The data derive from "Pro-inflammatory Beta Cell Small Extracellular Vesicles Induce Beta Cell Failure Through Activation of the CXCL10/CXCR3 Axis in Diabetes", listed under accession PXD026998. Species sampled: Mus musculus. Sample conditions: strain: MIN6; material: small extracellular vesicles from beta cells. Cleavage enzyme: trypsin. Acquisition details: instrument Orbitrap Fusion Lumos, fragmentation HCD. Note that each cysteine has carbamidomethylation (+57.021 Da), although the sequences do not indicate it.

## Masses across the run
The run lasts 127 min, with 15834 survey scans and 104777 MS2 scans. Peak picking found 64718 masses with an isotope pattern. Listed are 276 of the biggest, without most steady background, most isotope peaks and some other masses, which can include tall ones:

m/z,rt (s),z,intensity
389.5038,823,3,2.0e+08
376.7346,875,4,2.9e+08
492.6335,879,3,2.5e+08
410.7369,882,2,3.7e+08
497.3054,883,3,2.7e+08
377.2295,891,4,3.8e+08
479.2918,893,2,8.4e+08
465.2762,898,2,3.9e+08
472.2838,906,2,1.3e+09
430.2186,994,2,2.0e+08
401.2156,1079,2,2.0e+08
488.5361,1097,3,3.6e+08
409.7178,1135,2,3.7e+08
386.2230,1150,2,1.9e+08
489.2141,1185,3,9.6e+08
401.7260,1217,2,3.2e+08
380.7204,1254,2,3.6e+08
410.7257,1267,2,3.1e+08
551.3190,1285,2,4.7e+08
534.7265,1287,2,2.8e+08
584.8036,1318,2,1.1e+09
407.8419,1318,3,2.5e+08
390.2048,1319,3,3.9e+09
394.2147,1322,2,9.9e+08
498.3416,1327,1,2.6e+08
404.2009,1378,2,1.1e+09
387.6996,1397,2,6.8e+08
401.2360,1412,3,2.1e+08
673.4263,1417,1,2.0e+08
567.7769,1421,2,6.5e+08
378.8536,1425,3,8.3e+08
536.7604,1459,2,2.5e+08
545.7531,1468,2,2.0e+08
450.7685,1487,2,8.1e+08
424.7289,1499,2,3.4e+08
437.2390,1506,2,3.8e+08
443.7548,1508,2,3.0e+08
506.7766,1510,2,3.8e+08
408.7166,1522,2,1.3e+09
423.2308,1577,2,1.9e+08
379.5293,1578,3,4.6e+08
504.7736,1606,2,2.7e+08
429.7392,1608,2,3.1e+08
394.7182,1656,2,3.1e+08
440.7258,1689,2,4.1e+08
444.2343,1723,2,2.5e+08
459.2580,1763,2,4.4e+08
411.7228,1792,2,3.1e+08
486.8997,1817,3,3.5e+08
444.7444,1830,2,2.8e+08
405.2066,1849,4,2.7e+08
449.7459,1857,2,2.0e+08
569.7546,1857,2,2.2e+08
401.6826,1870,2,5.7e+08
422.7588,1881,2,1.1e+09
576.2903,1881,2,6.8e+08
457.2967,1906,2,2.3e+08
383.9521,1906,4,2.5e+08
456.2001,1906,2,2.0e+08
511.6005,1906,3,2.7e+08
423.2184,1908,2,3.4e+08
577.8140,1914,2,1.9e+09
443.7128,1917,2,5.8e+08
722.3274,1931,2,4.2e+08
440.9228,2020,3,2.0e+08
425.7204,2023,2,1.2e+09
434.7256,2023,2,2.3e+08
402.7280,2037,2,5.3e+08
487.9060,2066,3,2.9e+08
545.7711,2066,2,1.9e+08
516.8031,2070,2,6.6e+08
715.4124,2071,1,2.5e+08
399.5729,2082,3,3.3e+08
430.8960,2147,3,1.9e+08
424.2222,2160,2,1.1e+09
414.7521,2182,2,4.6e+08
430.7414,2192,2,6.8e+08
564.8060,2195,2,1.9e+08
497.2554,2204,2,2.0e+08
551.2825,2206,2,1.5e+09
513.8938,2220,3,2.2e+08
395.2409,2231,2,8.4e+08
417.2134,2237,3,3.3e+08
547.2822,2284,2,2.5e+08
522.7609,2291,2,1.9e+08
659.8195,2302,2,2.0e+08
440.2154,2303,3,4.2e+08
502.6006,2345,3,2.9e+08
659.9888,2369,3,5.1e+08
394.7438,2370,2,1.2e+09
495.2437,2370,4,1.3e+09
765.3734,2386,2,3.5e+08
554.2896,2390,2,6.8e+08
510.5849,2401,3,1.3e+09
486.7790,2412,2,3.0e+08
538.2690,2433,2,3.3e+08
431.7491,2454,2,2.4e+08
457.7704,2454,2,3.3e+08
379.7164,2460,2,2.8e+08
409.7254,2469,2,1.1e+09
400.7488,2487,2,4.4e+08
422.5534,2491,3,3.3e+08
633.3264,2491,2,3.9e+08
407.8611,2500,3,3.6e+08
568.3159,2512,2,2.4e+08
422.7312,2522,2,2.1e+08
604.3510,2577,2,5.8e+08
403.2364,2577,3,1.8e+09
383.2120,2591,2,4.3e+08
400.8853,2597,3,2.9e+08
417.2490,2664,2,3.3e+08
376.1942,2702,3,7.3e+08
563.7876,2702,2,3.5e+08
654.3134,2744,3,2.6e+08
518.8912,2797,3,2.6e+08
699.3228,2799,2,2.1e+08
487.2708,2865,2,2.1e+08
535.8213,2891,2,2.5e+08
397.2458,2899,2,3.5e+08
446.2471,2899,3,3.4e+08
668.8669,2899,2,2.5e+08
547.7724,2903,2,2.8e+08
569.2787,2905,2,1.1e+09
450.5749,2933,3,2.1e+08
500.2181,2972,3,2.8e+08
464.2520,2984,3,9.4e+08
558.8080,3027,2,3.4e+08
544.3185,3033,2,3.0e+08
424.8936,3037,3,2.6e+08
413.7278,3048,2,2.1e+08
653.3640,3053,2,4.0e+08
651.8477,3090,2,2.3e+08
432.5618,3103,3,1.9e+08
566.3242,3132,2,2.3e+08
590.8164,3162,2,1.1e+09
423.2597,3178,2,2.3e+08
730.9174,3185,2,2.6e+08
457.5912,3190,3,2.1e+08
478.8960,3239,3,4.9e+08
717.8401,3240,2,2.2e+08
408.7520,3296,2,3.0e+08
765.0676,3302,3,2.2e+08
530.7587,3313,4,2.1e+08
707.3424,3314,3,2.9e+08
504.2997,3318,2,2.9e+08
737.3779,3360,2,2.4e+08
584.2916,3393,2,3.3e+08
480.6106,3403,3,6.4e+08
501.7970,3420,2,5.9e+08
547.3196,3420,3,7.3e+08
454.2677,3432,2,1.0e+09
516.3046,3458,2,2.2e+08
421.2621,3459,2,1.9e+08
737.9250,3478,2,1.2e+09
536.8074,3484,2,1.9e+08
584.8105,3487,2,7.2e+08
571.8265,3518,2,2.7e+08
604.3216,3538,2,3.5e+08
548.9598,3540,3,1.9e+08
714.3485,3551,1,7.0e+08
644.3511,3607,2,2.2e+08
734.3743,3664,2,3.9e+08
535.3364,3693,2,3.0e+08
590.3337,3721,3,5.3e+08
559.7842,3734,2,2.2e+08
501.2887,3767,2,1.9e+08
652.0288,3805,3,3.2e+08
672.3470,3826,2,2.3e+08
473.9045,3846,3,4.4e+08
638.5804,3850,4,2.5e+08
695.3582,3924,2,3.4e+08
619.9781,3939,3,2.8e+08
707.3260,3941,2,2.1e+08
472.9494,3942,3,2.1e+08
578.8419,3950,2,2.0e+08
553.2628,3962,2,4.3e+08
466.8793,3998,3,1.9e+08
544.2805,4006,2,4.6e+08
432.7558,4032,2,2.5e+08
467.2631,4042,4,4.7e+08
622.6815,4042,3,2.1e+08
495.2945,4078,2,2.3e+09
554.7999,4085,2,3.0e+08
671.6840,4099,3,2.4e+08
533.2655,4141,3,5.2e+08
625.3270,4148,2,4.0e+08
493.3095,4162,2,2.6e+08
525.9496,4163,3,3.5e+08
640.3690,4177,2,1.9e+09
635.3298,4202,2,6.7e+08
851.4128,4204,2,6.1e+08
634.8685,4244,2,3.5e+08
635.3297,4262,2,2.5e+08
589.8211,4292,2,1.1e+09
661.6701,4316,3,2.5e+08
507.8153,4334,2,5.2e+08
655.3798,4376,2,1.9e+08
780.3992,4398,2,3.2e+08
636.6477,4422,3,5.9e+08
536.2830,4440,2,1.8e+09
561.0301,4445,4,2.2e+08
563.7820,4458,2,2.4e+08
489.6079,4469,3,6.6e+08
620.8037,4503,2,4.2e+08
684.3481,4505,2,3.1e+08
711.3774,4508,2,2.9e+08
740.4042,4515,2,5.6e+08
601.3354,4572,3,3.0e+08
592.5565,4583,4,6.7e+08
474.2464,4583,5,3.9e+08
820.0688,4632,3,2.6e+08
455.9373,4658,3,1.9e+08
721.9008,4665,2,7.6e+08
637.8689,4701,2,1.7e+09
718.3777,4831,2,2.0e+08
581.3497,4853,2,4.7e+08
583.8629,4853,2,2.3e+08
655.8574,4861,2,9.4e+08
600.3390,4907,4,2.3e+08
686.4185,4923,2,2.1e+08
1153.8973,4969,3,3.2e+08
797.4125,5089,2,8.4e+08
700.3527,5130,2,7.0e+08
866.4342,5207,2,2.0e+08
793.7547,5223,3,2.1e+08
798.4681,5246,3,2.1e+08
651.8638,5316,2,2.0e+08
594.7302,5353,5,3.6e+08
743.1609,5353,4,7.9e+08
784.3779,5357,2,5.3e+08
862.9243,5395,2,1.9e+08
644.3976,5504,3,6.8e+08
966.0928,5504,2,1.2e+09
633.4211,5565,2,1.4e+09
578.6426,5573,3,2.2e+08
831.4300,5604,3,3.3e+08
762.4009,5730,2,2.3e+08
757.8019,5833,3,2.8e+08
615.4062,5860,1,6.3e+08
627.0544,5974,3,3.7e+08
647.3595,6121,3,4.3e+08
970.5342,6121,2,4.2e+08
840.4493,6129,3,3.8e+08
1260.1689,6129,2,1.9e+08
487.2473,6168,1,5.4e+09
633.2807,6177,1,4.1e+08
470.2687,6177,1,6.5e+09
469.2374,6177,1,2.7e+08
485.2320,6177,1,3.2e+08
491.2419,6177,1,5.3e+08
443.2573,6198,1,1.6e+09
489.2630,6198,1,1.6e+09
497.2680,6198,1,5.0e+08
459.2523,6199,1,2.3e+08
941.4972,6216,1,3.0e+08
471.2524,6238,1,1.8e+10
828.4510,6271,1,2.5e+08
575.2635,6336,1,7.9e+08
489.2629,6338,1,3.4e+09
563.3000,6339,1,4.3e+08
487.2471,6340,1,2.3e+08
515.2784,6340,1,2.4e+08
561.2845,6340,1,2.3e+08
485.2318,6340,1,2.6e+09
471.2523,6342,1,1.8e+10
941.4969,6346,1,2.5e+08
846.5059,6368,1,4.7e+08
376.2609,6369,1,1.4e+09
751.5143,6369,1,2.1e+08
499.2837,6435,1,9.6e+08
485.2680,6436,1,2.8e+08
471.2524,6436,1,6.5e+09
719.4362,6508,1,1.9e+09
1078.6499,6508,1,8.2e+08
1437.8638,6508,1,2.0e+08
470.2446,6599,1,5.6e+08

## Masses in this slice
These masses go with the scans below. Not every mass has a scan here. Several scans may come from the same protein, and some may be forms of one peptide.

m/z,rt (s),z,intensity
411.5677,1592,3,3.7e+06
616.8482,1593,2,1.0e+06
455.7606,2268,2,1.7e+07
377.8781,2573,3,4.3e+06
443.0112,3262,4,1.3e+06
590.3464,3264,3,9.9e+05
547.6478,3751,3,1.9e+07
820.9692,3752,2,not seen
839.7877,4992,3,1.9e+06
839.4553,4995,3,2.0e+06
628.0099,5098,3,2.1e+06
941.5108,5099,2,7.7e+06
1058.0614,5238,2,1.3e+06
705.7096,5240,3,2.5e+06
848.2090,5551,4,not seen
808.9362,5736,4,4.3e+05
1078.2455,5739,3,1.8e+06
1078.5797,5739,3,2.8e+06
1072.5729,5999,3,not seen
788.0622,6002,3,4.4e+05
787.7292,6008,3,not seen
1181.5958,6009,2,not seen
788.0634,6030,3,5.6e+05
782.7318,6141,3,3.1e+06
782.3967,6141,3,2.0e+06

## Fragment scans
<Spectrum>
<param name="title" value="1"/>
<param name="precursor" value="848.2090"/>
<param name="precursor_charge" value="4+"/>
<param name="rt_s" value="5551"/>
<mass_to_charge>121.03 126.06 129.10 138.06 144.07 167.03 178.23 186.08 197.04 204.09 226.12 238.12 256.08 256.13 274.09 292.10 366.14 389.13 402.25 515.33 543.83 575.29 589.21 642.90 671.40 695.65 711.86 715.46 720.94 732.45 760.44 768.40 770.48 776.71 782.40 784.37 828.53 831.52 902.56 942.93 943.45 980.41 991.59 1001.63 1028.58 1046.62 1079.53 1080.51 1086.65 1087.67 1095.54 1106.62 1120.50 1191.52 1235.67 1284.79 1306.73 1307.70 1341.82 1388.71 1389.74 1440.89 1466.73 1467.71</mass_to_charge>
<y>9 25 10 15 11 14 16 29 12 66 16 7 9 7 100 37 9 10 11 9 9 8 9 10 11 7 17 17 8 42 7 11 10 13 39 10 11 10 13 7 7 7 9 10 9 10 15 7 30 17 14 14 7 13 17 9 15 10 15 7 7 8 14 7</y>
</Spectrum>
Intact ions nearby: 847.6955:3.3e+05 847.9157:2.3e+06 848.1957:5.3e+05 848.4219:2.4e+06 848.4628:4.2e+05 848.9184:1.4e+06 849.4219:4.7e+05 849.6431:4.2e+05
Marked peaks: y10 at 1086.65, y10++ at 543.83, b12++ at 711.86, b13++ at 768.40, b19++ at 1095.54
Proposed sequence: RQLHTTWEEGLALPLGEEELPTATLTLTLR isolated at M+1 (prob. 45%)

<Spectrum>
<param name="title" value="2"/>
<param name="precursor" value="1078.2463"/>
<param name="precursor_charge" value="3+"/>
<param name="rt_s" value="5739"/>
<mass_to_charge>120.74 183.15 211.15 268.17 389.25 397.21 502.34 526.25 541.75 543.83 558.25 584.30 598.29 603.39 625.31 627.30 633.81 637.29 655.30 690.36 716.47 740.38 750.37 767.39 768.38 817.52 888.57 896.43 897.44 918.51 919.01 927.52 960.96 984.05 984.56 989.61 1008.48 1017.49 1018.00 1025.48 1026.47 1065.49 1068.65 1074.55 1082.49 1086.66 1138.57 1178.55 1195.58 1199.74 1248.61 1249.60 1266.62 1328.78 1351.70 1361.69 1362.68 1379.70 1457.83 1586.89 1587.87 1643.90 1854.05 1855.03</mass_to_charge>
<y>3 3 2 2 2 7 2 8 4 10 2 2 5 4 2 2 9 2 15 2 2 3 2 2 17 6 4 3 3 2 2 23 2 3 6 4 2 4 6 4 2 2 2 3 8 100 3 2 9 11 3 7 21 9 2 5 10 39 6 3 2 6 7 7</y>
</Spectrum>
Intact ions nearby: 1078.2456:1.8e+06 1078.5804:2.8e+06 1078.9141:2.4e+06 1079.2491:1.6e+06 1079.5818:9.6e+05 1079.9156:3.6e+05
Marked peaks: y3 at 389.25, y4 at 502.34, y5 at 603.39, y6 at 716.47, y7 at 817.52, y9 at 989.61, y10 at 1086.66, y10++ at 543.83, y11 at 1199.74, y12 at 1328.78, y13 at 1457.83, y14 at 1586.89, y15 at 1643.90, y17 at 1854.05, y17++ at 927.52, y18++ at 984.05, b6 at 767.39, b7 at 896.43, b8 at 1025.48, b9 at 1082.49, b9++ at 541.75, b10 at 1195.58, b10++ at 598.29, b11 at 1266.62, b11++ at 633.81, b12 at 1379.70, b12++ at 690.36, b18++ at 1017.49, y10-H2O at 1068.65, y17-H2O++ at 918.51, y17-NH3++ at 919.01, b6-NH3 at 750.37, b10-NH3 at 1178.55, b11-H2O at 1248.61, b11-NH3 at 1249.60, b12-H2O at 1361.69, b12-NH3 at 1362.68, b18-H2O++ at 1008.48, a12 at 1351.70, internal LP-CO at 183.15, internal LP at 211.15, internal PLG at 268.17, internal PLGE at 397.21, internal PLGEE at 526.25, internal PLGEEE at 655.30, b7 M+1 at 897.44, y18++ M+1 at 984.56, b18++ M+1 at 1018.00
Proposed sequence: QLHTTWEEGLALPLGEEELPTATLTLTLR (prob. 99%)

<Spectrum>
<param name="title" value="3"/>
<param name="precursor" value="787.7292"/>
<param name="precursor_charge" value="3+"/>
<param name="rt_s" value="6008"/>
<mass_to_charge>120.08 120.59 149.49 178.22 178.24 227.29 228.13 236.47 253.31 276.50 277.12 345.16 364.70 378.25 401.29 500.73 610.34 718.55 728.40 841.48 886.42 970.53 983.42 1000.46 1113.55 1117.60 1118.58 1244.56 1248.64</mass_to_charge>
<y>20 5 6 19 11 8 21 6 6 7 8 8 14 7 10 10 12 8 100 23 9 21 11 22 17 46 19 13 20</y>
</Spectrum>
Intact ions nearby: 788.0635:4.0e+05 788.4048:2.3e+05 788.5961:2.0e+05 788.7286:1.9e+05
Marked peaks: y3 at 401.29, y6 at 728.40, y6++ at 364.70, y7 at 841.48, y8 at 970.53, y9 at 1117.60, y10 at 1248.64, b2 at 228.13, b5 at 610.34, b8 at 1000.46, b9 at 1113.55, b8-NH3 at 983.42, Imm-F at 120.08
Proposed sequence: INPVWNEM(+15.99)IMFELPDDLLR (prob. 99%)

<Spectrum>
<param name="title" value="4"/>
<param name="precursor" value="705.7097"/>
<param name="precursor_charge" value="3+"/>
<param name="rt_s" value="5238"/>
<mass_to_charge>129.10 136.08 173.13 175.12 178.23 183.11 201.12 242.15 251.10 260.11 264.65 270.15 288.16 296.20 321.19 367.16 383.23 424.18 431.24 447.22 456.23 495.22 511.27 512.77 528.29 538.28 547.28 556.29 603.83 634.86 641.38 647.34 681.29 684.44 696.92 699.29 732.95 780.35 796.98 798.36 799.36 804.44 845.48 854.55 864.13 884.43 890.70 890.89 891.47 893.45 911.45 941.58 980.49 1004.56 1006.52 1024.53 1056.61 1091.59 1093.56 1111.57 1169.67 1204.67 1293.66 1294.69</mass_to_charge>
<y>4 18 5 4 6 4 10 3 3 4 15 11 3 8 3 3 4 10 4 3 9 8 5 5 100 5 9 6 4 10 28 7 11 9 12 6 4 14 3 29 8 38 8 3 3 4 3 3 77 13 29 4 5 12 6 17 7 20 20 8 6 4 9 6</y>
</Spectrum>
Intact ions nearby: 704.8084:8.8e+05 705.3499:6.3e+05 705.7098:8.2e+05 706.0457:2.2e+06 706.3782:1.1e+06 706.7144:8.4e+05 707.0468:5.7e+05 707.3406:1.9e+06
Marked peaks: y1 at 175.12, y4 at 431.24, y5 at 528.29, y5++ at 264.65, y6 at 641.38, y6++ at 321.19, y7 at 804.44, y8 at 891.47, y9 at 1004.56, y10 at 1091.59, y11 at 1204.67, b8 at 699.29, b9 at 798.36, b10 at 911.45, b11 at 1024.53, b12 at 1111.57, y5-NH3 at 511.27, b4-H2O at 367.16, b5-H2O at 424.18, b6-H2O at 495.22, b8-H2O at 681.29, b9-H2O at 780.35, b10-H2O at 893.45, b11-H2O at 1006.52, b12-H2O at 1093.56, b14-H2O at 1293.66, internal LS-CO at 173.13, internal LS-H2O at 183.11, internal LS at 201.12, internal SY at 251.10, internal SIS-H2O at 270.15, internal SIS at 288.16, Imm-Y at 136.08
Proposed sequence: EPSAGAGEVLLSISYLPAANR (prob. 99%)

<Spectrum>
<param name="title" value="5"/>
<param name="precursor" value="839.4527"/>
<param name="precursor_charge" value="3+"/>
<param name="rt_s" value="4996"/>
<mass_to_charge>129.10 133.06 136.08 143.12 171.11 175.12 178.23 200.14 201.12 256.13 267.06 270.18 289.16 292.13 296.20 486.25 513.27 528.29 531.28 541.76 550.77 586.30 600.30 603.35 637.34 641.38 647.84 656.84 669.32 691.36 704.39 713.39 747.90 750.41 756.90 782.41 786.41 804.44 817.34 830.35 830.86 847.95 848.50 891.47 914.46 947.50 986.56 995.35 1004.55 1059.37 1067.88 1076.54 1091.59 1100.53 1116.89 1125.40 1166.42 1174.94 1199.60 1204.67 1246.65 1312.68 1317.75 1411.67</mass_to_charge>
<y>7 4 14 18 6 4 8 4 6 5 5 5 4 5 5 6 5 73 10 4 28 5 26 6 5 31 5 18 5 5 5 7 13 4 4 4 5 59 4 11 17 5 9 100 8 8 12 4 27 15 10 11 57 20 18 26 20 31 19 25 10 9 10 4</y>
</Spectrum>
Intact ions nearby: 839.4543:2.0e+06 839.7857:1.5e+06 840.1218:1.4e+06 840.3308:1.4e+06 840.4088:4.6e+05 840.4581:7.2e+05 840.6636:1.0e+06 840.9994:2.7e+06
Compared with scan 4, the neutral mass is about 401.23 Da heavier. Recurring here: that scan's y1, y5, y6, y7, y8, y9, y10 and y11. Moved by the same mass: scan 4's b8 to 1100.53 (b12 here), b9 to 1199.60 (b13 here), b10 to 1312.68 (b14 here).
Marked peaks: y1 at 175.12, y2 at 289.16, y5 at 528.29, y6 at 641.38, y7 at 804.44, y8 at 891.47, y9 at 1004.55, y10 at 1091.59, y11 at 1204.67, y12 at 1317.75, b5 at 531.28, b8 at 786.41, b10 at 914.46, b11++ at 486.25, b12 at 1100.53, b12++ at 550.77, b13 at 1199.60, b13++ at 600.30, b14 at 1312.68, b14++ at 656.84, b15++ at 713.39, b16++ at 756.90, b3-H2O at 256.13, b5-H2O at 513.27, b12-H2O++ at 541.76, b14-H2O++ at 647.84, b15-H2O++ at 704.39, b16-H2O++ at 747.90, b18-H2O++ at 847.95, internal AK at 200.14, internal LS at 201.12, Imm-Y at 136.08
Proposed sequence: TTAKEPSAGAGEVLLSISYLPAANR (prob. 99%)

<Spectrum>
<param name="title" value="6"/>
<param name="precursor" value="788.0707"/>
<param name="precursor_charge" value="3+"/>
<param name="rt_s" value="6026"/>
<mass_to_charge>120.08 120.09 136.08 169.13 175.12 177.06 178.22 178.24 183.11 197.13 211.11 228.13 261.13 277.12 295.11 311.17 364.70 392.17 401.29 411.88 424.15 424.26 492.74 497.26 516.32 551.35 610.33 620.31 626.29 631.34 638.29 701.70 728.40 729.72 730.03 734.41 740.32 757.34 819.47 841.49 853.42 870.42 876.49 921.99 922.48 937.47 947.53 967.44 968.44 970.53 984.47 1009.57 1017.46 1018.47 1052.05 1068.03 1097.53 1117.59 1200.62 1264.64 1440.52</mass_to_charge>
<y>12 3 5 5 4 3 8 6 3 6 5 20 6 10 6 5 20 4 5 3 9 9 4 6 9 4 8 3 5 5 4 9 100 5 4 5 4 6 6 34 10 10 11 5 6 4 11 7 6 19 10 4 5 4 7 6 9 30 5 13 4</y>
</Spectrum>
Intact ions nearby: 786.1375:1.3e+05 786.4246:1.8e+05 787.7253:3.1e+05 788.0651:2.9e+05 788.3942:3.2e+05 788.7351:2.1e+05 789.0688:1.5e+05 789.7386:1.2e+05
Marked peaks: y1 at 175.12, y3 at 401.29, y4 at 516.32, y5 at 631.34, y6 at 728.40, y6++ at 364.70, y7 at 841.49, y8 at 970.53, y9 at 1117.59, y10 at 1264.64, b2 at 228.13, b4 at 424.26, b5 at 610.33, b7 at 853.42, b8 at 984.47, b9 at 1097.53, y10-CH4SO at 1200.62, b2-NH3 at 211.11, b8-NH3 at 967.44, internal PV-CO at 169.13, internal PV at 197.13, internal IM(+15.99) at 261.13, internal FE at 277.12, internal M(+15.99)F at 295.11, internal NPV at 311.17, internal MIM(+15.99) at 392.17, internal M(+15.99)FE at 424.15, internal NPVW at 497.26, internal PVWNE at 626.29, internal PVWNEM at 757.34, Imm-F at 120.08
Proposed sequence: INPVWNEMIM(+15.99)FELPDDLLR isolated at M+1 (prob. 90%)

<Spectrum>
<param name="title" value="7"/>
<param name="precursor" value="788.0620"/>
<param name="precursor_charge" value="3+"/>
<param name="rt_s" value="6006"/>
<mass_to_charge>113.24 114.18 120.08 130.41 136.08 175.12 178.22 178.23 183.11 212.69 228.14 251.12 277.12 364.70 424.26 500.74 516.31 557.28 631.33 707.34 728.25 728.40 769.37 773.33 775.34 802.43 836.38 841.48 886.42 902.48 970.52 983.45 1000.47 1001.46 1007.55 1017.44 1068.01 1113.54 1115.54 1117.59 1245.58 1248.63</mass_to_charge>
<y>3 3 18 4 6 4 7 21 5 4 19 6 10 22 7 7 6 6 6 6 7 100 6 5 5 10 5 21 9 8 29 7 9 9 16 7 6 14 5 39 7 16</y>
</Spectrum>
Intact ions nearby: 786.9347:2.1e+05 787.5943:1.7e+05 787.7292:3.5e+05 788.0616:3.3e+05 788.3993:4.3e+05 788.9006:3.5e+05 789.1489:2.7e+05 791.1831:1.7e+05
Marked peaks: y1 at 175.12, y4 at 516.31, y5 at 631.33, y6 at 728.40, y6++ at 364.70, y7 at 841.48, y8 at 970.52, y9 at 1117.59, y10 at 1248.63, b2 at 228.14, b4 at 424.26, b9 at 1113.54, y18-H2O++ at 1115.54, internal FE at 277.12, internal PVWNEM(+15.99) at 773.33, Imm-F at 120.08
Proposed sequence: INPVWNEM(+15.99)IMFELPDDLLR isolated at M+1 (prob. 98%)

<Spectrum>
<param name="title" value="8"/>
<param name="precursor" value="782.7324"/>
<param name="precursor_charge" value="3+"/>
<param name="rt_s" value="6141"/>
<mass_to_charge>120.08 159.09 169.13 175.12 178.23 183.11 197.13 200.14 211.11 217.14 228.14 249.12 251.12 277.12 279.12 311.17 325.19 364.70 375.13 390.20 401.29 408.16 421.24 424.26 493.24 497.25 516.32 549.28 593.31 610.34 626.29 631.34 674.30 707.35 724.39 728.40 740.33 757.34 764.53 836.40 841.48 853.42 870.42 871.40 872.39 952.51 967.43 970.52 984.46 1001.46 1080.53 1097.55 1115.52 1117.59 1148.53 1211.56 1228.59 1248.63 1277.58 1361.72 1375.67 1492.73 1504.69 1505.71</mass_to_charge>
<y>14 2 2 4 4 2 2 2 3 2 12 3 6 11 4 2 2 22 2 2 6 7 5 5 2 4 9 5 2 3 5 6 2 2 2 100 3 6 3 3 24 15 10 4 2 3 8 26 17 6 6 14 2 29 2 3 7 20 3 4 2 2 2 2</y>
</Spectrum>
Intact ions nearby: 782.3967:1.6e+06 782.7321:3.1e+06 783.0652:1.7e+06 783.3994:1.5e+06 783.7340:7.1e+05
Marked peaks: y1 at 175.12, y3 at 401.29, y4 at 516.32, y5 at 631.34, y6 at 728.40, y6++ at 364.70, y7 at 841.48, y7++ at 421.24, y8 at 970.52, y9 at 1117.59, y10 at 1248.63, y11 at 1361.72, b2 at 228.14, b3 at 325.19, b4 at 424.26, b5 at 610.34, b6 at 724.39, b7 at 853.42, b8 at 984.46, b9 at 1097.55, b10 at 1228.59, b11 at 1375.67, b12 at 1504.69, y8-H2O at 952.51, b2-NH3 at 211.11, b5-NH3 at 593.31, b6-NH3 at 707.35, b7-NH3 at 836.40, b8-NH3 at 967.43, b9-NH3 at 1080.53, b10-NH3 at 1211.56, a2 at 200.14, internal PV-CO at 169.13, internal PV at 197.13, internal FE-CO at 249.12, internal MF-CO at 251.12, internal FE at 277.12, internal MF at 279.12, internal NPV at 311.17, internal NEM at 375.13, internal FEL at 390.20, internal MFE at 408.16, internal NPVW at 497.25, internal PVWNE at 626.29, internal PVWNEM at 757.34, Imm-F at 120.08, Imm-W at 159.09
Proposed sequence: INPVWNEMIMFELPDDLLR isolated at M+1 (prob. 99%)

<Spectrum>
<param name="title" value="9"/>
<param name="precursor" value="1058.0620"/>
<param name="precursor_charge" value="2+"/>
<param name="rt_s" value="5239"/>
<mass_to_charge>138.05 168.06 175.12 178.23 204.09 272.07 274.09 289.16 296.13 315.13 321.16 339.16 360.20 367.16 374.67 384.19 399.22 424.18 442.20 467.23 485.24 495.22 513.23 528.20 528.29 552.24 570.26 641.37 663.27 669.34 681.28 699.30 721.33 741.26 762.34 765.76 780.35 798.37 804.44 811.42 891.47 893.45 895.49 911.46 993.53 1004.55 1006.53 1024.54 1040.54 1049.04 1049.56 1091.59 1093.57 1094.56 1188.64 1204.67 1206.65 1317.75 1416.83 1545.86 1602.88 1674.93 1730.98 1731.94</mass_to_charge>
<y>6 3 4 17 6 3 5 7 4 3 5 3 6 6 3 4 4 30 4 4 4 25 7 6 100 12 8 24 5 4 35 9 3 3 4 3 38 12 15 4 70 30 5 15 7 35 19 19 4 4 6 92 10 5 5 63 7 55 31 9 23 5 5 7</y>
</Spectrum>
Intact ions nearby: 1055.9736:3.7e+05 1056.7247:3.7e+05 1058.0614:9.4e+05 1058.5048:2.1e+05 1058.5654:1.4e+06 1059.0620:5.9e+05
The same neutral mass as scan 4, at another charge and at about the same time. Recurring here: that scan's y1, y5, y6, y7, y8, y9, y10 and y11.
Marked peaks: y1 at 175.12, y2 at 289.16, y3 at 360.20, y5 at 528.29, y6 at 641.37, y7 at 804.44, y8 at 891.47, y9 at 1004.55, y10 at 1091.59, y11 at 1204.67, y12 at 1317.75, y13 at 1416.83, y14 at 1545.86, y15 at 1602.88, y17 at 1730.98, y20++ at 993.53, b5 at 442.20, b6 at 513.23, b7 at 570.26, b8 at 699.30, b9 at 798.37, b10 at 911.46, b11 at 1024.54, b3-H2O at 296.13, b4-H2O at 367.16, b5-H2O at 424.18, b6-H2O at 495.22, b7-H2O at 552.24, b8-H2O at 681.28, b9-H2O at 780.35, b10-H2O at 893.45, b11-H2O at 1006.53, b12-H2O at 1093.57, b13-H2O at 1206.65, a6 at 485.24, p-H2O++ at 1049.04, p-NH3++ at 1049.56, internal PSAGA at 384.19
Proposed sequence: EPSAGAGEVLLSISYLPAANR (prob. 99%)

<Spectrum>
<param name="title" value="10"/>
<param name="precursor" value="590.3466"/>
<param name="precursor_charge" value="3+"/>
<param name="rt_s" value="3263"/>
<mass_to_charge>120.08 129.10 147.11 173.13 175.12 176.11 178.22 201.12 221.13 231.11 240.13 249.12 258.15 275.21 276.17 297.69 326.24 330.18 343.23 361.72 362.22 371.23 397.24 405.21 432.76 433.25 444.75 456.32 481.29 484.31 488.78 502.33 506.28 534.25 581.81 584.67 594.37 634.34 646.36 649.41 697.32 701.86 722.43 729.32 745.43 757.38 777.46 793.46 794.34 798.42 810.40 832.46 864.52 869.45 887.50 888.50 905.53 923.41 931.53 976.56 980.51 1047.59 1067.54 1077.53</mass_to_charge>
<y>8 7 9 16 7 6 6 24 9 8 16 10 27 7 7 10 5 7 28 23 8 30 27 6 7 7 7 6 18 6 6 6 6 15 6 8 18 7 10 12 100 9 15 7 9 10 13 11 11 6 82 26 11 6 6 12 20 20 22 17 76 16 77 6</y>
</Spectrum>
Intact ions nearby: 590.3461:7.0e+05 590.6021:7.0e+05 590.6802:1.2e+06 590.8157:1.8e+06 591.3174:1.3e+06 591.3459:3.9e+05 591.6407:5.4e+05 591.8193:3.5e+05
Marked peaks: y1 at 147.11, y2 at 275.21, y4 at 502.33, y5 at 649.41, y6 at 777.46, y7 at 905.53, y8 at 976.56, y8++ at 488.78, y9 at 1047.59, b5 at 481.29, b6 at 594.37, b6++ at 297.69, b7 at 722.43, b7++ at 361.72, b8 at 793.46, b8++ at 397.24, b9 at 864.52, b9++ at 432.76, b12++ at 634.34, y1-H2O at 129.10, y7-NH3 at 888.50, y7-NH3++ at 444.75, p-NH3+++ at 584.67, Imm-F at 120.08
Proposed sequence: ARPGVLQAAQQFNIKK (prob. 99%)
Likely also present: ISGLIYEETR/2 at m/z 590.82, with y1 at 175.12, b2 at 201.12, b3 at 258.15, y2 at 276.17, b4 at 371.23, y3 at 405.21, b5 at 484.31, y4 at 534.25, y5 at 697.32, y6 at 810.40, y8 at 980.51, y9 at 1067.54

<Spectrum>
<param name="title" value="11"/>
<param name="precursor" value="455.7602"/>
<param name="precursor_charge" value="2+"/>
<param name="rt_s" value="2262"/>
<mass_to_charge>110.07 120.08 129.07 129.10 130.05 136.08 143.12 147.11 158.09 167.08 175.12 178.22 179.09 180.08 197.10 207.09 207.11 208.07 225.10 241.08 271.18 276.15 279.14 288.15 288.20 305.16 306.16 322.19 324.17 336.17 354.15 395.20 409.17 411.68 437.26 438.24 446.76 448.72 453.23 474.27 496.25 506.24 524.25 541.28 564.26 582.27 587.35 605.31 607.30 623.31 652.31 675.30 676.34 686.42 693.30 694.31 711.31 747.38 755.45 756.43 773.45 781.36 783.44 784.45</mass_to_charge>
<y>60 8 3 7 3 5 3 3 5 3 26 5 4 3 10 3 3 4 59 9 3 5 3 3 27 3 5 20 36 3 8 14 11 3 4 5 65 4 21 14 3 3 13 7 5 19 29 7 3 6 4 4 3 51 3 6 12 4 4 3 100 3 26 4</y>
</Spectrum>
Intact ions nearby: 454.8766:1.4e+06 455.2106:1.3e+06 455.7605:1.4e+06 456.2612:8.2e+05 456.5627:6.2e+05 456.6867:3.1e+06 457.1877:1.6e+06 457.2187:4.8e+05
Marked peaks: y1 at 175.12, y2 at 288.20, y4 at 474.27, y5 at 587.35, y6 at 686.42, y7 at 773.45, b2 at 225.10, b3 at 324.17, b6 at 623.31, y1-NH3 at 158.09, y2-NH3 at 271.18, y7-NH3 at 756.43, b2-H2O at 207.09, b3-H2O at 306.16, b6-H2O at 605.31, a2 at 197.10, p-H2O++ at 446.76, Imm-H at 110.07
Proposed sequence: HSVIGELR (prob. 99%)

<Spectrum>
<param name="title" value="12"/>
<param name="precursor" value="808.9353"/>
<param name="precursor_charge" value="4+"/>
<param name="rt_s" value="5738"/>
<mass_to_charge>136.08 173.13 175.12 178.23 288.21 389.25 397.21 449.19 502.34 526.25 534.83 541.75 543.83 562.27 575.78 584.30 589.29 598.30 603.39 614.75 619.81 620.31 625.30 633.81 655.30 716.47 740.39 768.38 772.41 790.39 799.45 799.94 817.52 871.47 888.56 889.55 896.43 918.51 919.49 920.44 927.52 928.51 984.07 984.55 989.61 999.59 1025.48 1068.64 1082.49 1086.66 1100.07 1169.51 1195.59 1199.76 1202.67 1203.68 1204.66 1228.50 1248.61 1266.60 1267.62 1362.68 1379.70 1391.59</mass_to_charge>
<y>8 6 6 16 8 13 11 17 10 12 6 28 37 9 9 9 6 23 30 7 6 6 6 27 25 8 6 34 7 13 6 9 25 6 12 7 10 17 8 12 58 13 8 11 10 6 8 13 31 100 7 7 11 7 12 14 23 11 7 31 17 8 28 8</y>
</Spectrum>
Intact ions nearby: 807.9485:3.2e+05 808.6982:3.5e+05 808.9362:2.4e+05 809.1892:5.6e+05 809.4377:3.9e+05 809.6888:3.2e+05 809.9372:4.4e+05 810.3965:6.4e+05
Same neutral mass as scan 2, at another charge and at about the same time. The peaks in common include that scan's y6, y7, y9, y10, y10++, y11, y17++ and y18++.
Marked peaks: y1 at 175.12, y2 at 288.21, y3 at 389.25, y4 at 502.34, y5 at 603.39, y6 at 716.47, y7 at 817.52, y8 at 888.56, y9 at 989.61, y10 at 1086.66, y10++ at 543.83, y11 at 1199.76, y17++ at 927.52, y18++ at 984.07, b7 at 896.43, b8 at 1025.48, b9 at 1082.49, b9++ at 541.75, b10 at 1195.59, b10++ at 598.30, b11 at 1266.60, b11++ at 633.81, b12 at 1379.70, y10-H2O at 1068.64, y10-H2O++ at 534.83, y17-H2O++ at 918.51, b10-H2O++ at 589.29, b11-H2O at 1248.61, b11-NH3++ at 625.30, b12-NH3 at 1362.68, internal PLGE at 397.21, internal PLGEE at 526.25, internal PLGEEE at 655.30
Proposed sequence: QLHTTWEEGLALPLGEEELPTATLTLTLR (prob. 99%)

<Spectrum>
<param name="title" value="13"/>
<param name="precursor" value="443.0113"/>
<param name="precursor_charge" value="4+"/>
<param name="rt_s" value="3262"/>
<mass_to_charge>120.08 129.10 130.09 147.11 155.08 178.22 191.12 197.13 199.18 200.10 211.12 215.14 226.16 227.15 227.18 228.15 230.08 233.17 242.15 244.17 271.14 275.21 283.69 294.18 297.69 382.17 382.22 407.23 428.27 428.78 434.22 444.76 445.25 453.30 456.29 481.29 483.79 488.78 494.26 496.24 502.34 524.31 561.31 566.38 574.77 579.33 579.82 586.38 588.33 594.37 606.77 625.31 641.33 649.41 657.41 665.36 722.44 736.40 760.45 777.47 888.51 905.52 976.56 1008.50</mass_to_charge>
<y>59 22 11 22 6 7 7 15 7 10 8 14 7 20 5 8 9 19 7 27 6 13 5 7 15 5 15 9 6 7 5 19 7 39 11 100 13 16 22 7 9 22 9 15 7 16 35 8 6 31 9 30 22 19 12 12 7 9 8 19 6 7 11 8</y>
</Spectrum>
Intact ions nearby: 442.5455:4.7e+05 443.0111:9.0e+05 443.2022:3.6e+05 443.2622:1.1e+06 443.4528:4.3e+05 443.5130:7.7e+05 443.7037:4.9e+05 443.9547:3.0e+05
Same neutral mass as scan 10, at another charge and at about the same time. The peaks in common include scan 10's y1, y2, y4, y5, y6, y7, y8 and y8++.
Marked peaks: y1 at 147.11, y2 at 275.21, y4 at 502.34, y5 at 649.41, y6 at 777.47, y7 at 905.52, y8 at 976.56, y8++ at 488.78, y9++ at 524.31, y10++ at 588.33, b2 at 228.15, b4 at 382.22, b5 at 481.29, b6 at 594.37, b6++ at 297.69, b7 at 722.44, y1-H2O at 129.10, y1-NH3 at 130.09, y6-NH3 at 760.45, y7-NH3 at 888.51, y7-NH3++ at 444.76, y10-NH3++ at 579.82, b2-NH3 at 211.12, a5 at 453.30, a6 at 566.38, internal PG at 155.08, internal QA at 200.10, internal LQ at 242.15, internal QAA at 271.14, Imm-F at 120.08
Proposed sequence: ARPGVLQAAQQFNIKK (prob. 99%)

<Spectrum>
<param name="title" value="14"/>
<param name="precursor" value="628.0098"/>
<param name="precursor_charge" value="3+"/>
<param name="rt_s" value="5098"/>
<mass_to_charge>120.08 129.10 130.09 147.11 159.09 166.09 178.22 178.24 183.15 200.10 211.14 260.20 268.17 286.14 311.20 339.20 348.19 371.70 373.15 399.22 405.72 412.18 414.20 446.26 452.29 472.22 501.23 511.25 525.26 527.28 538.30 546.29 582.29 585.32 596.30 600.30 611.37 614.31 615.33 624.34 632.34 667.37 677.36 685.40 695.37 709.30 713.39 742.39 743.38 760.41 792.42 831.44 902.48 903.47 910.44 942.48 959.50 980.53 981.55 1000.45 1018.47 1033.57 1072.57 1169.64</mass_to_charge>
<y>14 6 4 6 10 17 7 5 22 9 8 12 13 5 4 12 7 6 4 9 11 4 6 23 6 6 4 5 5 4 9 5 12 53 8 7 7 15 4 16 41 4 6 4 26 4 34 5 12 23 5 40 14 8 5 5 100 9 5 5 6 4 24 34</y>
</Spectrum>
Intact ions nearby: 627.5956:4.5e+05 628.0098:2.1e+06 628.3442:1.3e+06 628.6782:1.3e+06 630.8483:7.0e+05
Marked peaks: y1 at 147.11, y2 at 260.20, y4 at 446.26, y5 at 632.34, y6 at 760.41, y7 at 831.44, y8 at 902.48, y9 at 959.50, y10 at 1072.57, y11 at 1169.64, y11++ at 585.32, y15++ at 742.39, b4 at 399.22, b6 at 527.28, b7 at 614.31, b8 at 713.39, b11 at 980.53, y1-H2O at 129.10, y1-NH3 at 130.09, y6-NH3 at 743.38, y6-H2O++ at 371.70, y9-NH3 at 942.48, b7-H2O at 596.30, b8-H2O at 695.37, b9-H2O at 792.42, b12-H2O at 1033.57, internal PL-CO at 183.15, internal AQ at 200.10, internal PL at 211.14, internal PLG at 268.17, internal GLD at 286.14, internal PLGA at 339.20, internal WGE at 373.15, internal PLGAAQ at 538.30, Imm-W at 159.09
Proposed sequence: LGLDGASVPLGAAQWGELK (prob. 99%)

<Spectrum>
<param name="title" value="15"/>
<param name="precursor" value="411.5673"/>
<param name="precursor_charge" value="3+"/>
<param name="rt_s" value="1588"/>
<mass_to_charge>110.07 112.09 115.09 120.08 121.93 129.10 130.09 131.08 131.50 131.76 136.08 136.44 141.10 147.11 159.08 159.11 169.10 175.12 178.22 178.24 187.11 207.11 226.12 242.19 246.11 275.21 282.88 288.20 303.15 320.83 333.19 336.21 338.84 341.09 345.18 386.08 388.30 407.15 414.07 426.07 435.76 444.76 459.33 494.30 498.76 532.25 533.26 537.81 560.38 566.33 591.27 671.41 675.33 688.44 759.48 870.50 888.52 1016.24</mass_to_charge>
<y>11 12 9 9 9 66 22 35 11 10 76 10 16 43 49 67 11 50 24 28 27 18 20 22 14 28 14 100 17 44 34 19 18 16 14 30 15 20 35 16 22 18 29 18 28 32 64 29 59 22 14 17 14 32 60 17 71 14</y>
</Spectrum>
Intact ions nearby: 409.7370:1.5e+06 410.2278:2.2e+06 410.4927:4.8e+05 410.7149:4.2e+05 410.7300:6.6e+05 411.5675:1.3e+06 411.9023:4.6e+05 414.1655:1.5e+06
Marked peaks: y1 at 147.11, y2 at 275.21, y4 at 459.33, y5 at 560.38, y6 at 688.44, y7 at 759.48, y8 at 888.52, y8++ at 444.76, y9++ at 494.30, y10++ at 537.81, y11++ at 566.33, b2 at 159.08, b3 at 246.11, b4 at 345.18, y1-H2O at 129.10, y1-NH3 at 130.09, y6-NH3 at 671.41, y6-NH3++ at 336.21, y8-H2O at 870.50, y8-H2O++ at 435.76, a2 at 131.08
Proposed sequence: TGSVEAQTALKK (prob. 99%)

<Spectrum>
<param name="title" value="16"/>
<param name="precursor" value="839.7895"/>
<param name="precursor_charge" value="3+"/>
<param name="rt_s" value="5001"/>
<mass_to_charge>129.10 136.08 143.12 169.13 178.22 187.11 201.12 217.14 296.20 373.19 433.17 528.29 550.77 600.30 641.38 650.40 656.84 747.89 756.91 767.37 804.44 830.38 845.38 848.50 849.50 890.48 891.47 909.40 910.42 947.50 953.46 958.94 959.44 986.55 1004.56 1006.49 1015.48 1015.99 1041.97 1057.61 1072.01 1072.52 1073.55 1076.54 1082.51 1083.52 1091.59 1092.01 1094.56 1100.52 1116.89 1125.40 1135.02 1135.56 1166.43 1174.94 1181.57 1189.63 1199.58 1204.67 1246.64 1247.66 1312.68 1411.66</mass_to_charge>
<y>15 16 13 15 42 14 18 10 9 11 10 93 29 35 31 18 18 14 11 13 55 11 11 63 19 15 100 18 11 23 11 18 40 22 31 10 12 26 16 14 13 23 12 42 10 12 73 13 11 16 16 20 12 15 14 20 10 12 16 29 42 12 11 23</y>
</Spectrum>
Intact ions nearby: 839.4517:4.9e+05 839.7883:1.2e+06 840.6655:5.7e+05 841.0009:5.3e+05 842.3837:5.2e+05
Marked peaks: y5 at 528.29, y6 at 641.38, y7 at 804.44, y8 at 891.47, y9 at 1004.56, y10 at 1091.59, y11 at 1204.67, b12 at 1100.52, b12++ at 550.77, b13 at 1199.58, b13++ at 600.30, b14 at 1312.68, b14++ at 656.84, y9-H2O at 986.55, b11-H2O at 953.46, b12-H2O at 1082.51, b13-H2O at 1181.57, b16-H2O++ at 747.89, a12 at 1072.52, internal LS at 201.12, Imm-Y at 136.08, b12-H2O M+1 at 1083.52
Proposed sequence: TTAKEPSAGAGEVLLSISYLPAANR isolated at M+1 (prob. 90%)

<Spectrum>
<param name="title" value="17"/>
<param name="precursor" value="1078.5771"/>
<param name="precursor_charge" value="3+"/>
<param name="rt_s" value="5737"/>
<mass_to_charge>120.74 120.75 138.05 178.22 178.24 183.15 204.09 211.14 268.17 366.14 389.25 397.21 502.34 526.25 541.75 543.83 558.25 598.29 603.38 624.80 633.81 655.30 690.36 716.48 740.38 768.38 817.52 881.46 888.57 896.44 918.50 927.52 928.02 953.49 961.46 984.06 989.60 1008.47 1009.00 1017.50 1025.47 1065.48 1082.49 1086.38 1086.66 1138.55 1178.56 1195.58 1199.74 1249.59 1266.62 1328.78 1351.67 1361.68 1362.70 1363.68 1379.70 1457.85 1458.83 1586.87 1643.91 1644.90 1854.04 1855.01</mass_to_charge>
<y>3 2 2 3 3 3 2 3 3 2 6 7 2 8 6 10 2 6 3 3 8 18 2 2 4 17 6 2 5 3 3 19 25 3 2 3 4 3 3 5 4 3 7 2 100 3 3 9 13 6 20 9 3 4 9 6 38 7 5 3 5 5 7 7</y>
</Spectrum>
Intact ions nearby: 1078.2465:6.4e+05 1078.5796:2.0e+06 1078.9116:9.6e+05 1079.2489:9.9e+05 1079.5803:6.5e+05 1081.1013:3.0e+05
Marked peaks: y3 at 389.25, y4 at 502.34, y5 at 603.38, y6 at 716.48, y7 at 817.52, y8 at 888.57, y9 at 989.60, y10 at 1086.66, y10++ at 543.83, y11 at 1199.74, y12 at 1328.78, y14 at 1586.87, y15 at 1643.91, y17 at 1854.04, y17++ at 927.52, y18++ at 984.06, b7 at 896.44, b8 at 1025.47, b9 at 1082.49, b9++ at 541.75, b10 at 1195.58, b10++ at 598.29, b11 at 1266.62, b11++ at 633.81, b12 at 1379.70, b12++ at 690.36, b18++ at 1017.50, y17-H2O++ at 918.50, b9-NH3 at 1065.48, b10-NH3 at 1178.56, b11-NH3 at 1249.59, b11-H2O++ at 624.80, b12-H2O at 1361.68, b18-NH3++ at 1009.00, internal LP-CO at 183.15, internal LP at 211.14, internal PLG at 268.17, internal PLGE at 397.21, internal PLGEE at 526.25, internal PLGEEE at 655.30, y17++ M+1 at 928.02
Proposed sequence: QLHTTWEEGLALPLGEEELPTATLTLTLR isolated at M+1 (prob. 99%)

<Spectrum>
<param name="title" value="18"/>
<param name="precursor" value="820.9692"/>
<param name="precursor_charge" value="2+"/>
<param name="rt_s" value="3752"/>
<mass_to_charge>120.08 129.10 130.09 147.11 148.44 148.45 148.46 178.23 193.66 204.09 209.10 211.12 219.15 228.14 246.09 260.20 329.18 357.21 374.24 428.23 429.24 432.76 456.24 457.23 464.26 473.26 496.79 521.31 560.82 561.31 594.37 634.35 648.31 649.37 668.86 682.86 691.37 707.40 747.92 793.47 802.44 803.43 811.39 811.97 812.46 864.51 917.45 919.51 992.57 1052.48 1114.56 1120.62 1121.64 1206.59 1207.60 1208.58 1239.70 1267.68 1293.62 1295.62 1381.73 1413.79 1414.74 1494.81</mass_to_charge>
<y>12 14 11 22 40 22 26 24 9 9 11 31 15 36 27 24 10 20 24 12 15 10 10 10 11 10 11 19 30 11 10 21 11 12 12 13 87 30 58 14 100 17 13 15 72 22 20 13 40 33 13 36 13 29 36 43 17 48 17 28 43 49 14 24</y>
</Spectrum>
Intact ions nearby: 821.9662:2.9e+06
Relative to scan 13, this peptide measures about 128.09 Da lighter. Shared peaks include scan 13's b2, b6 and y1. Moved by the same mass: scan 13's y4 to 374.24 (y3 here), y5 to 521.31 (y4 here), y6 to 649.37 (y5 here).
Marked peaks: y1 at 147.11, y2 at 260.20, y3 at 374.24, y4 at 521.31, y5 at 649.37, y8 at 919.51, y13 at 1413.79, y13++ at 707.40, b2 at 228.14, b6 at 594.37, b8 at 793.47, b9 at 864.51, b9++ at 432.76, b10 at 992.57, b10++ at 496.79, b11 at 1120.62, b11++ at 560.82, b12 at 1267.68, b12++ at 634.35, b13 at 1381.73, b13++ at 691.37, b14 at 1494.81, b14++ at 747.92, y1-H2O at 129.10, y1-NH3 at 130.09, y3-NH3 at 357.21, b2-NH3 at 211.12, b5-NH3 at 464.26, b13-NH3++ at 682.86, a12 at 1239.70, p-H2O++ at 811.97, p-NH3++ at 812.46, Imm-F at 120.08
Proposed sequence: ARPGVLQAAQQFNIK (prob. 99%)

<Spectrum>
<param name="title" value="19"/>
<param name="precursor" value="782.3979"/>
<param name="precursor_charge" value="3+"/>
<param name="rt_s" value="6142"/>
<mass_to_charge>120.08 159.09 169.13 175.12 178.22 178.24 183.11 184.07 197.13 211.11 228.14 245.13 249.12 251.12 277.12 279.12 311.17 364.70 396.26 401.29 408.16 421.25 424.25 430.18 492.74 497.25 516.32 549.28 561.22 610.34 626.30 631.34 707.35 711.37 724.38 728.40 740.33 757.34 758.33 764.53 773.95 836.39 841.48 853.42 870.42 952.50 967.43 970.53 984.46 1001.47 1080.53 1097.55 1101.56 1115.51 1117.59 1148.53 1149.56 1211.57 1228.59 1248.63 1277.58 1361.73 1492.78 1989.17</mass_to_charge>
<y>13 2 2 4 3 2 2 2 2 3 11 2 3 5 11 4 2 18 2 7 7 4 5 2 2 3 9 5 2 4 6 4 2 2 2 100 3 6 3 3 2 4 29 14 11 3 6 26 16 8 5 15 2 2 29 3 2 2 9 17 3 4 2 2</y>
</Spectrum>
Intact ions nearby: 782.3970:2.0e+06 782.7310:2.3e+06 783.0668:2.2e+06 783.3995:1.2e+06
Relative to scan 3, this peptide measures about 15.99 Da lighter. The peaks in common include that scan's b5, y3, y6, y6++, y7, y8, y9 and y10. Moved by the same mass: scan 3's b8 to 984.46, b9 to 1097.55.
Marked peaks: y1 at 175.12, y3 at 401.29, y4 at 516.32, y5 at 631.34, y6 at 728.40, y6++ at 364.70, y7 at 841.48, y7++ at 421.25, y8 at 970.53, y9 at 1117.59, y10 at 1248.63, y11 at 1361.73, b2 at 228.14, b4 at 424.25, b5 at 610.34, b6 at 724.38, b7 at 853.42, b8 at 984.46, b9 at 1097.55, b10 at 1228.59, y6-NH3 at 711.37, b2-NH3 at 211.11, b6-NH3 at 707.35, b7-NH3 at 836.39, b8-NH3 at 967.43, b9-NH3 at 1080.53, a4 at 396.26, internal PV-CO at 169.13, internal PV at 197.13, internal MI at 245.13, internal FE-CO at 249.12, internal MF-CO at 251.12, internal FE at 277.12, internal MF at 279.12, internal NPV at 311.17, internal MFE at 408.16, internal WNE at 430.18, internal NPVW at 497.25, internal WNEM at 561.22, internal PVWNE at 626.30, internal PVWNEM at 757.34, Imm-F at 120.08, Imm-W at 159.09
Proposed sequence: INPVWNEMIMFELPDDLLR (prob. 99%)

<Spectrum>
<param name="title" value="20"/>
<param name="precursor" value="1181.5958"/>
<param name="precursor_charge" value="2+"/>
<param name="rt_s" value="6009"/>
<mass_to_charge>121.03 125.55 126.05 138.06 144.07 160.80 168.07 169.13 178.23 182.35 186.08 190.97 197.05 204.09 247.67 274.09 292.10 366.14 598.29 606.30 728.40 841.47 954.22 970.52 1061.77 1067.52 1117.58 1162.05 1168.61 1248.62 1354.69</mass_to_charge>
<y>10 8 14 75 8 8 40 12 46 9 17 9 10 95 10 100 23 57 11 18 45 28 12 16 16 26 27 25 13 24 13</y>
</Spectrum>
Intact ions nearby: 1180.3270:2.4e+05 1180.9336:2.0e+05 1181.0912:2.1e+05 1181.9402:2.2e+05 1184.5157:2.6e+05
Marked peaks: y6 at 728.40, y7 at 841.47, y8 at 970.52, y9 at 1117.58, y10 at 1248.62, y17++ at 1067.52
Proposed sequence: INPVWNEM(+15.99)IMFELPDDLLR isolated at M+1 (prob. 85%)

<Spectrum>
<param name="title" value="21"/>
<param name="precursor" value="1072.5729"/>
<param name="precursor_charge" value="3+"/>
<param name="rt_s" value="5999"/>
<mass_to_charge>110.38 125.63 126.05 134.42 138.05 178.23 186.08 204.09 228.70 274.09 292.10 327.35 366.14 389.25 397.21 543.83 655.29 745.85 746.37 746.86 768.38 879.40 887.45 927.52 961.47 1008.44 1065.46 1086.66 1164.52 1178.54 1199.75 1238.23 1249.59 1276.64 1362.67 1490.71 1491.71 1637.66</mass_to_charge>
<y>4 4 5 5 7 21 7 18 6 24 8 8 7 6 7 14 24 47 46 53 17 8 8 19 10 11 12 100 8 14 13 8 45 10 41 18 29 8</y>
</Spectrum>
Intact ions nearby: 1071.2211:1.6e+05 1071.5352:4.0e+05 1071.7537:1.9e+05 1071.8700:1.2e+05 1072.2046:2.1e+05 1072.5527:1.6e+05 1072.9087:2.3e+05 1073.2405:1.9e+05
Compared with scan 12, the neutral mass is about 17.02 Da lighter. The peaks in common include that scan's y3, y10, y10++, y11 and y17++. Shifted by that mass: that scan's b7 to 879.40, b9 to 1065.46, b11 to 1249.59, b12 to 1362.67.
Marked peaks: y3 at 389.25, y10 at 1086.66, y10++ at 543.83, y11 at 1199.75, y17++ at 927.52, b7 at 879.40, b8 at 1008.44, b9 at 1065.46, b10 at 1178.54, b11 at 1249.59, b12 at 1362.67, internal PLGE at 397.21, internal PLGEEE at 655.29
Proposed sequence: (-17.03)-QLHTTWEEGLALPLGEEELPTATLTLTLR (prob. 90%)

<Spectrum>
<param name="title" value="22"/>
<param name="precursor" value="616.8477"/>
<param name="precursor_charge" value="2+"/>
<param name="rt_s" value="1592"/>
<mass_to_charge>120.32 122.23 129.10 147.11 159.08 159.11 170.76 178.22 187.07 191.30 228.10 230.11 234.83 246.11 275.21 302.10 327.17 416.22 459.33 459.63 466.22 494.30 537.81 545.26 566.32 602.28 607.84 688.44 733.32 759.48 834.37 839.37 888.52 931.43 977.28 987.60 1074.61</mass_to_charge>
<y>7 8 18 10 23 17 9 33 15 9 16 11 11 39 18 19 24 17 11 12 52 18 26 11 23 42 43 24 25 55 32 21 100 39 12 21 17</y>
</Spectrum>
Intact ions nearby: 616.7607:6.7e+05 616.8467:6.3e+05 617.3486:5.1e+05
Same neutral mass as scan 15, at another charge and at about the same time. The peaks in common include scan 15's y2, y4, y6, y7, y8, y9++, y10++ and y11++.
Marked peaks: y1 at 147.11, y2 at 275.21, y4 at 459.33, y6 at 688.44, y7 at 759.48, y8 at 888.52, y9 at 987.60, y9++ at 494.30, y10 at 1074.61, y10++ at 537.81, y11++ at 566.32, b2 at 159.08, b3 at 246.11, b6 at 545.26, y1-H2O at 129.10, b3-H2O at 228.10, b4-H2O at 327.17, p-H2O++ at 607.84, internal QT at 230.11
Proposed sequence: TGSVEAQTALKK (prob. 99%)
Likely also present: ADDPTMGEGPDK/2 at m/z 616.76, with b2 at 187.07, b3 at 302.10, y4 at 416.22, y6 at 602.28, y7 at 733.32, y8 at 834.37, y9 at 931.43

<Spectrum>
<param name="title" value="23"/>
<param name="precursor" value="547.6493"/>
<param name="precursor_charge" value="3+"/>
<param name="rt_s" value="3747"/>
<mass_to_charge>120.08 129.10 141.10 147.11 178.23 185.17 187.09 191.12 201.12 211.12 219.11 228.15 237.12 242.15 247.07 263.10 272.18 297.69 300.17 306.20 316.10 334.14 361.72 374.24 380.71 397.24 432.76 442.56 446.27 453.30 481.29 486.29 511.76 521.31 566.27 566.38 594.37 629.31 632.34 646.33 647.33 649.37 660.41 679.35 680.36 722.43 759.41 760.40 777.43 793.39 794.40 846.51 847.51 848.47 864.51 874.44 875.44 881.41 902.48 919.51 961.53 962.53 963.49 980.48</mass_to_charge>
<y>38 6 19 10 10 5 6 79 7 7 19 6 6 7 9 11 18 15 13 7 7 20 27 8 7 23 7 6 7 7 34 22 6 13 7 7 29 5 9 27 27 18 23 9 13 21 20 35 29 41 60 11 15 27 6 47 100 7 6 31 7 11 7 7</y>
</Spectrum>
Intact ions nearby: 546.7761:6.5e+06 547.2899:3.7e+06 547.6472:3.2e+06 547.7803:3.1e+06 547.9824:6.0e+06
Same neutral mass as scan 18, in a different charge state and at about the same time. Recurring here: scan 18's b6, b9, b9++, y1, y3, y4, y5 and y8.
Marked peaks: y1 at 147.11, y3 at 374.24, y4 at 521.31, y5 at 649.37, y6 at 777.43, y7 at 848.47, y8 at 919.51, b2 at 228.15, b5 at 481.29, b6 at 594.37, b6++ at 297.69, b7 at 722.43, b7++ at 361.72, b8++ at 397.24, b9 at 864.51, b9++ at 432.76, y1-H2O at 129.10, y5-NH3 at 632.34, y6-NH3 at 760.40, y8-NH3 at 902.48, b2-NH3 at 211.12, b9-H2O at 846.51, a5 at 453.30, a6 at 566.38, Imm-F at 120.08
Proposed sequence: ARPGVLQAAQQFNIK (prob. 99%)
Likely also present: AFDICPLEK/2 at m/z 546.78, with b2 at 219.11, b3 at 334.14, y4 at 486.29, y5 at 646.33, y6 at 759.41, y7 at 874.44

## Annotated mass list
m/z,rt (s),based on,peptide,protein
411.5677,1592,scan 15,TGSVEAQTALKK,Syt13
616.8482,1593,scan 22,TGSVEAQTALKK,Syt13
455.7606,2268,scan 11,HSVIGELR,Syt13
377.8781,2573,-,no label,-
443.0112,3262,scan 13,ARPGVLQAAQQFNIKK,Syt13
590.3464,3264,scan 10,ARPGVLQAAQQFNIKK,Syt13
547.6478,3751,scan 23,ARPGVLQAAQQFNIK,Syt13
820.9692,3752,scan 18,ARPGVLQAAQQFNIK,Syt13
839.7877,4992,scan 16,TTAKEPSAGAGEVLLSISYLPAANR isolated at M+1,Syt13
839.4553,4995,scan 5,TTAKEPSAGAGEVLLSISYLPAANR,Syt13
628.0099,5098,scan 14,LGLDGASVPLGAAQWGELK,Syt13
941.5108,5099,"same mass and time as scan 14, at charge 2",LGLDGASVPLGAAQWGELK,Syt13
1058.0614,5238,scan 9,EPSAGAGEVLLSISYLPAANR,Syt13
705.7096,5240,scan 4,EPSAGAGEVLLSISYLPAANR,Syt13
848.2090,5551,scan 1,RQLHTTWEEGLALPLGEEELPTATLTLTLR isolated at M+1 (only a guess),"Syt13, if the peptide is right"
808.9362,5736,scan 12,QLHTTWEEGLALPLGEEELPTATLTLTLR,Syt13
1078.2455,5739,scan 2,QLHTTWEEGLALPLGEEELPTATLTLTLR,Syt13
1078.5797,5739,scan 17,QLHTTWEEGLALPLGEEELPTATLTLTLR isolated at M+1,Syt13
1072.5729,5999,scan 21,(-17.03)-QLHTTWEEGLALPLGEEELPTATLTLTLR,Syt13
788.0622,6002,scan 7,INPVWNEM(+15.99)IMFELPDDLLR isolated at M+1,Syt13
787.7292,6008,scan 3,INPVWNEM(+15.99)IMFELPDDLLR,Syt13
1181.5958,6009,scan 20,INPVWNEM(+15.99)IMFELPDDLLR isolated at M+1,Syt13
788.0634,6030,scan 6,INPVWNEMIM(+15.99)FELPDDLLR isolated at M+1,Syt13
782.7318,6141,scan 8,INPVWNEMIMFELPDDLLR isolated at M+1,Syt13
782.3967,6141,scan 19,INPVWNEMIMFELPDDLLR,Syt13

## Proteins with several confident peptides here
- Scans 2, 3, 4, 5, 6, 7, 8, 9, 10, 11, 12, 13, 14, 15, 16, 17, 18, 19, 20, 21, 22 and 23: 9 peptides of Synaptotagmin-13 (Syt13, Q9EQT6). These scans cover residues 51-66, 203-214, 216-244, 252-303 and 352-370 of its 426 residues. Scan 1 may belong here too.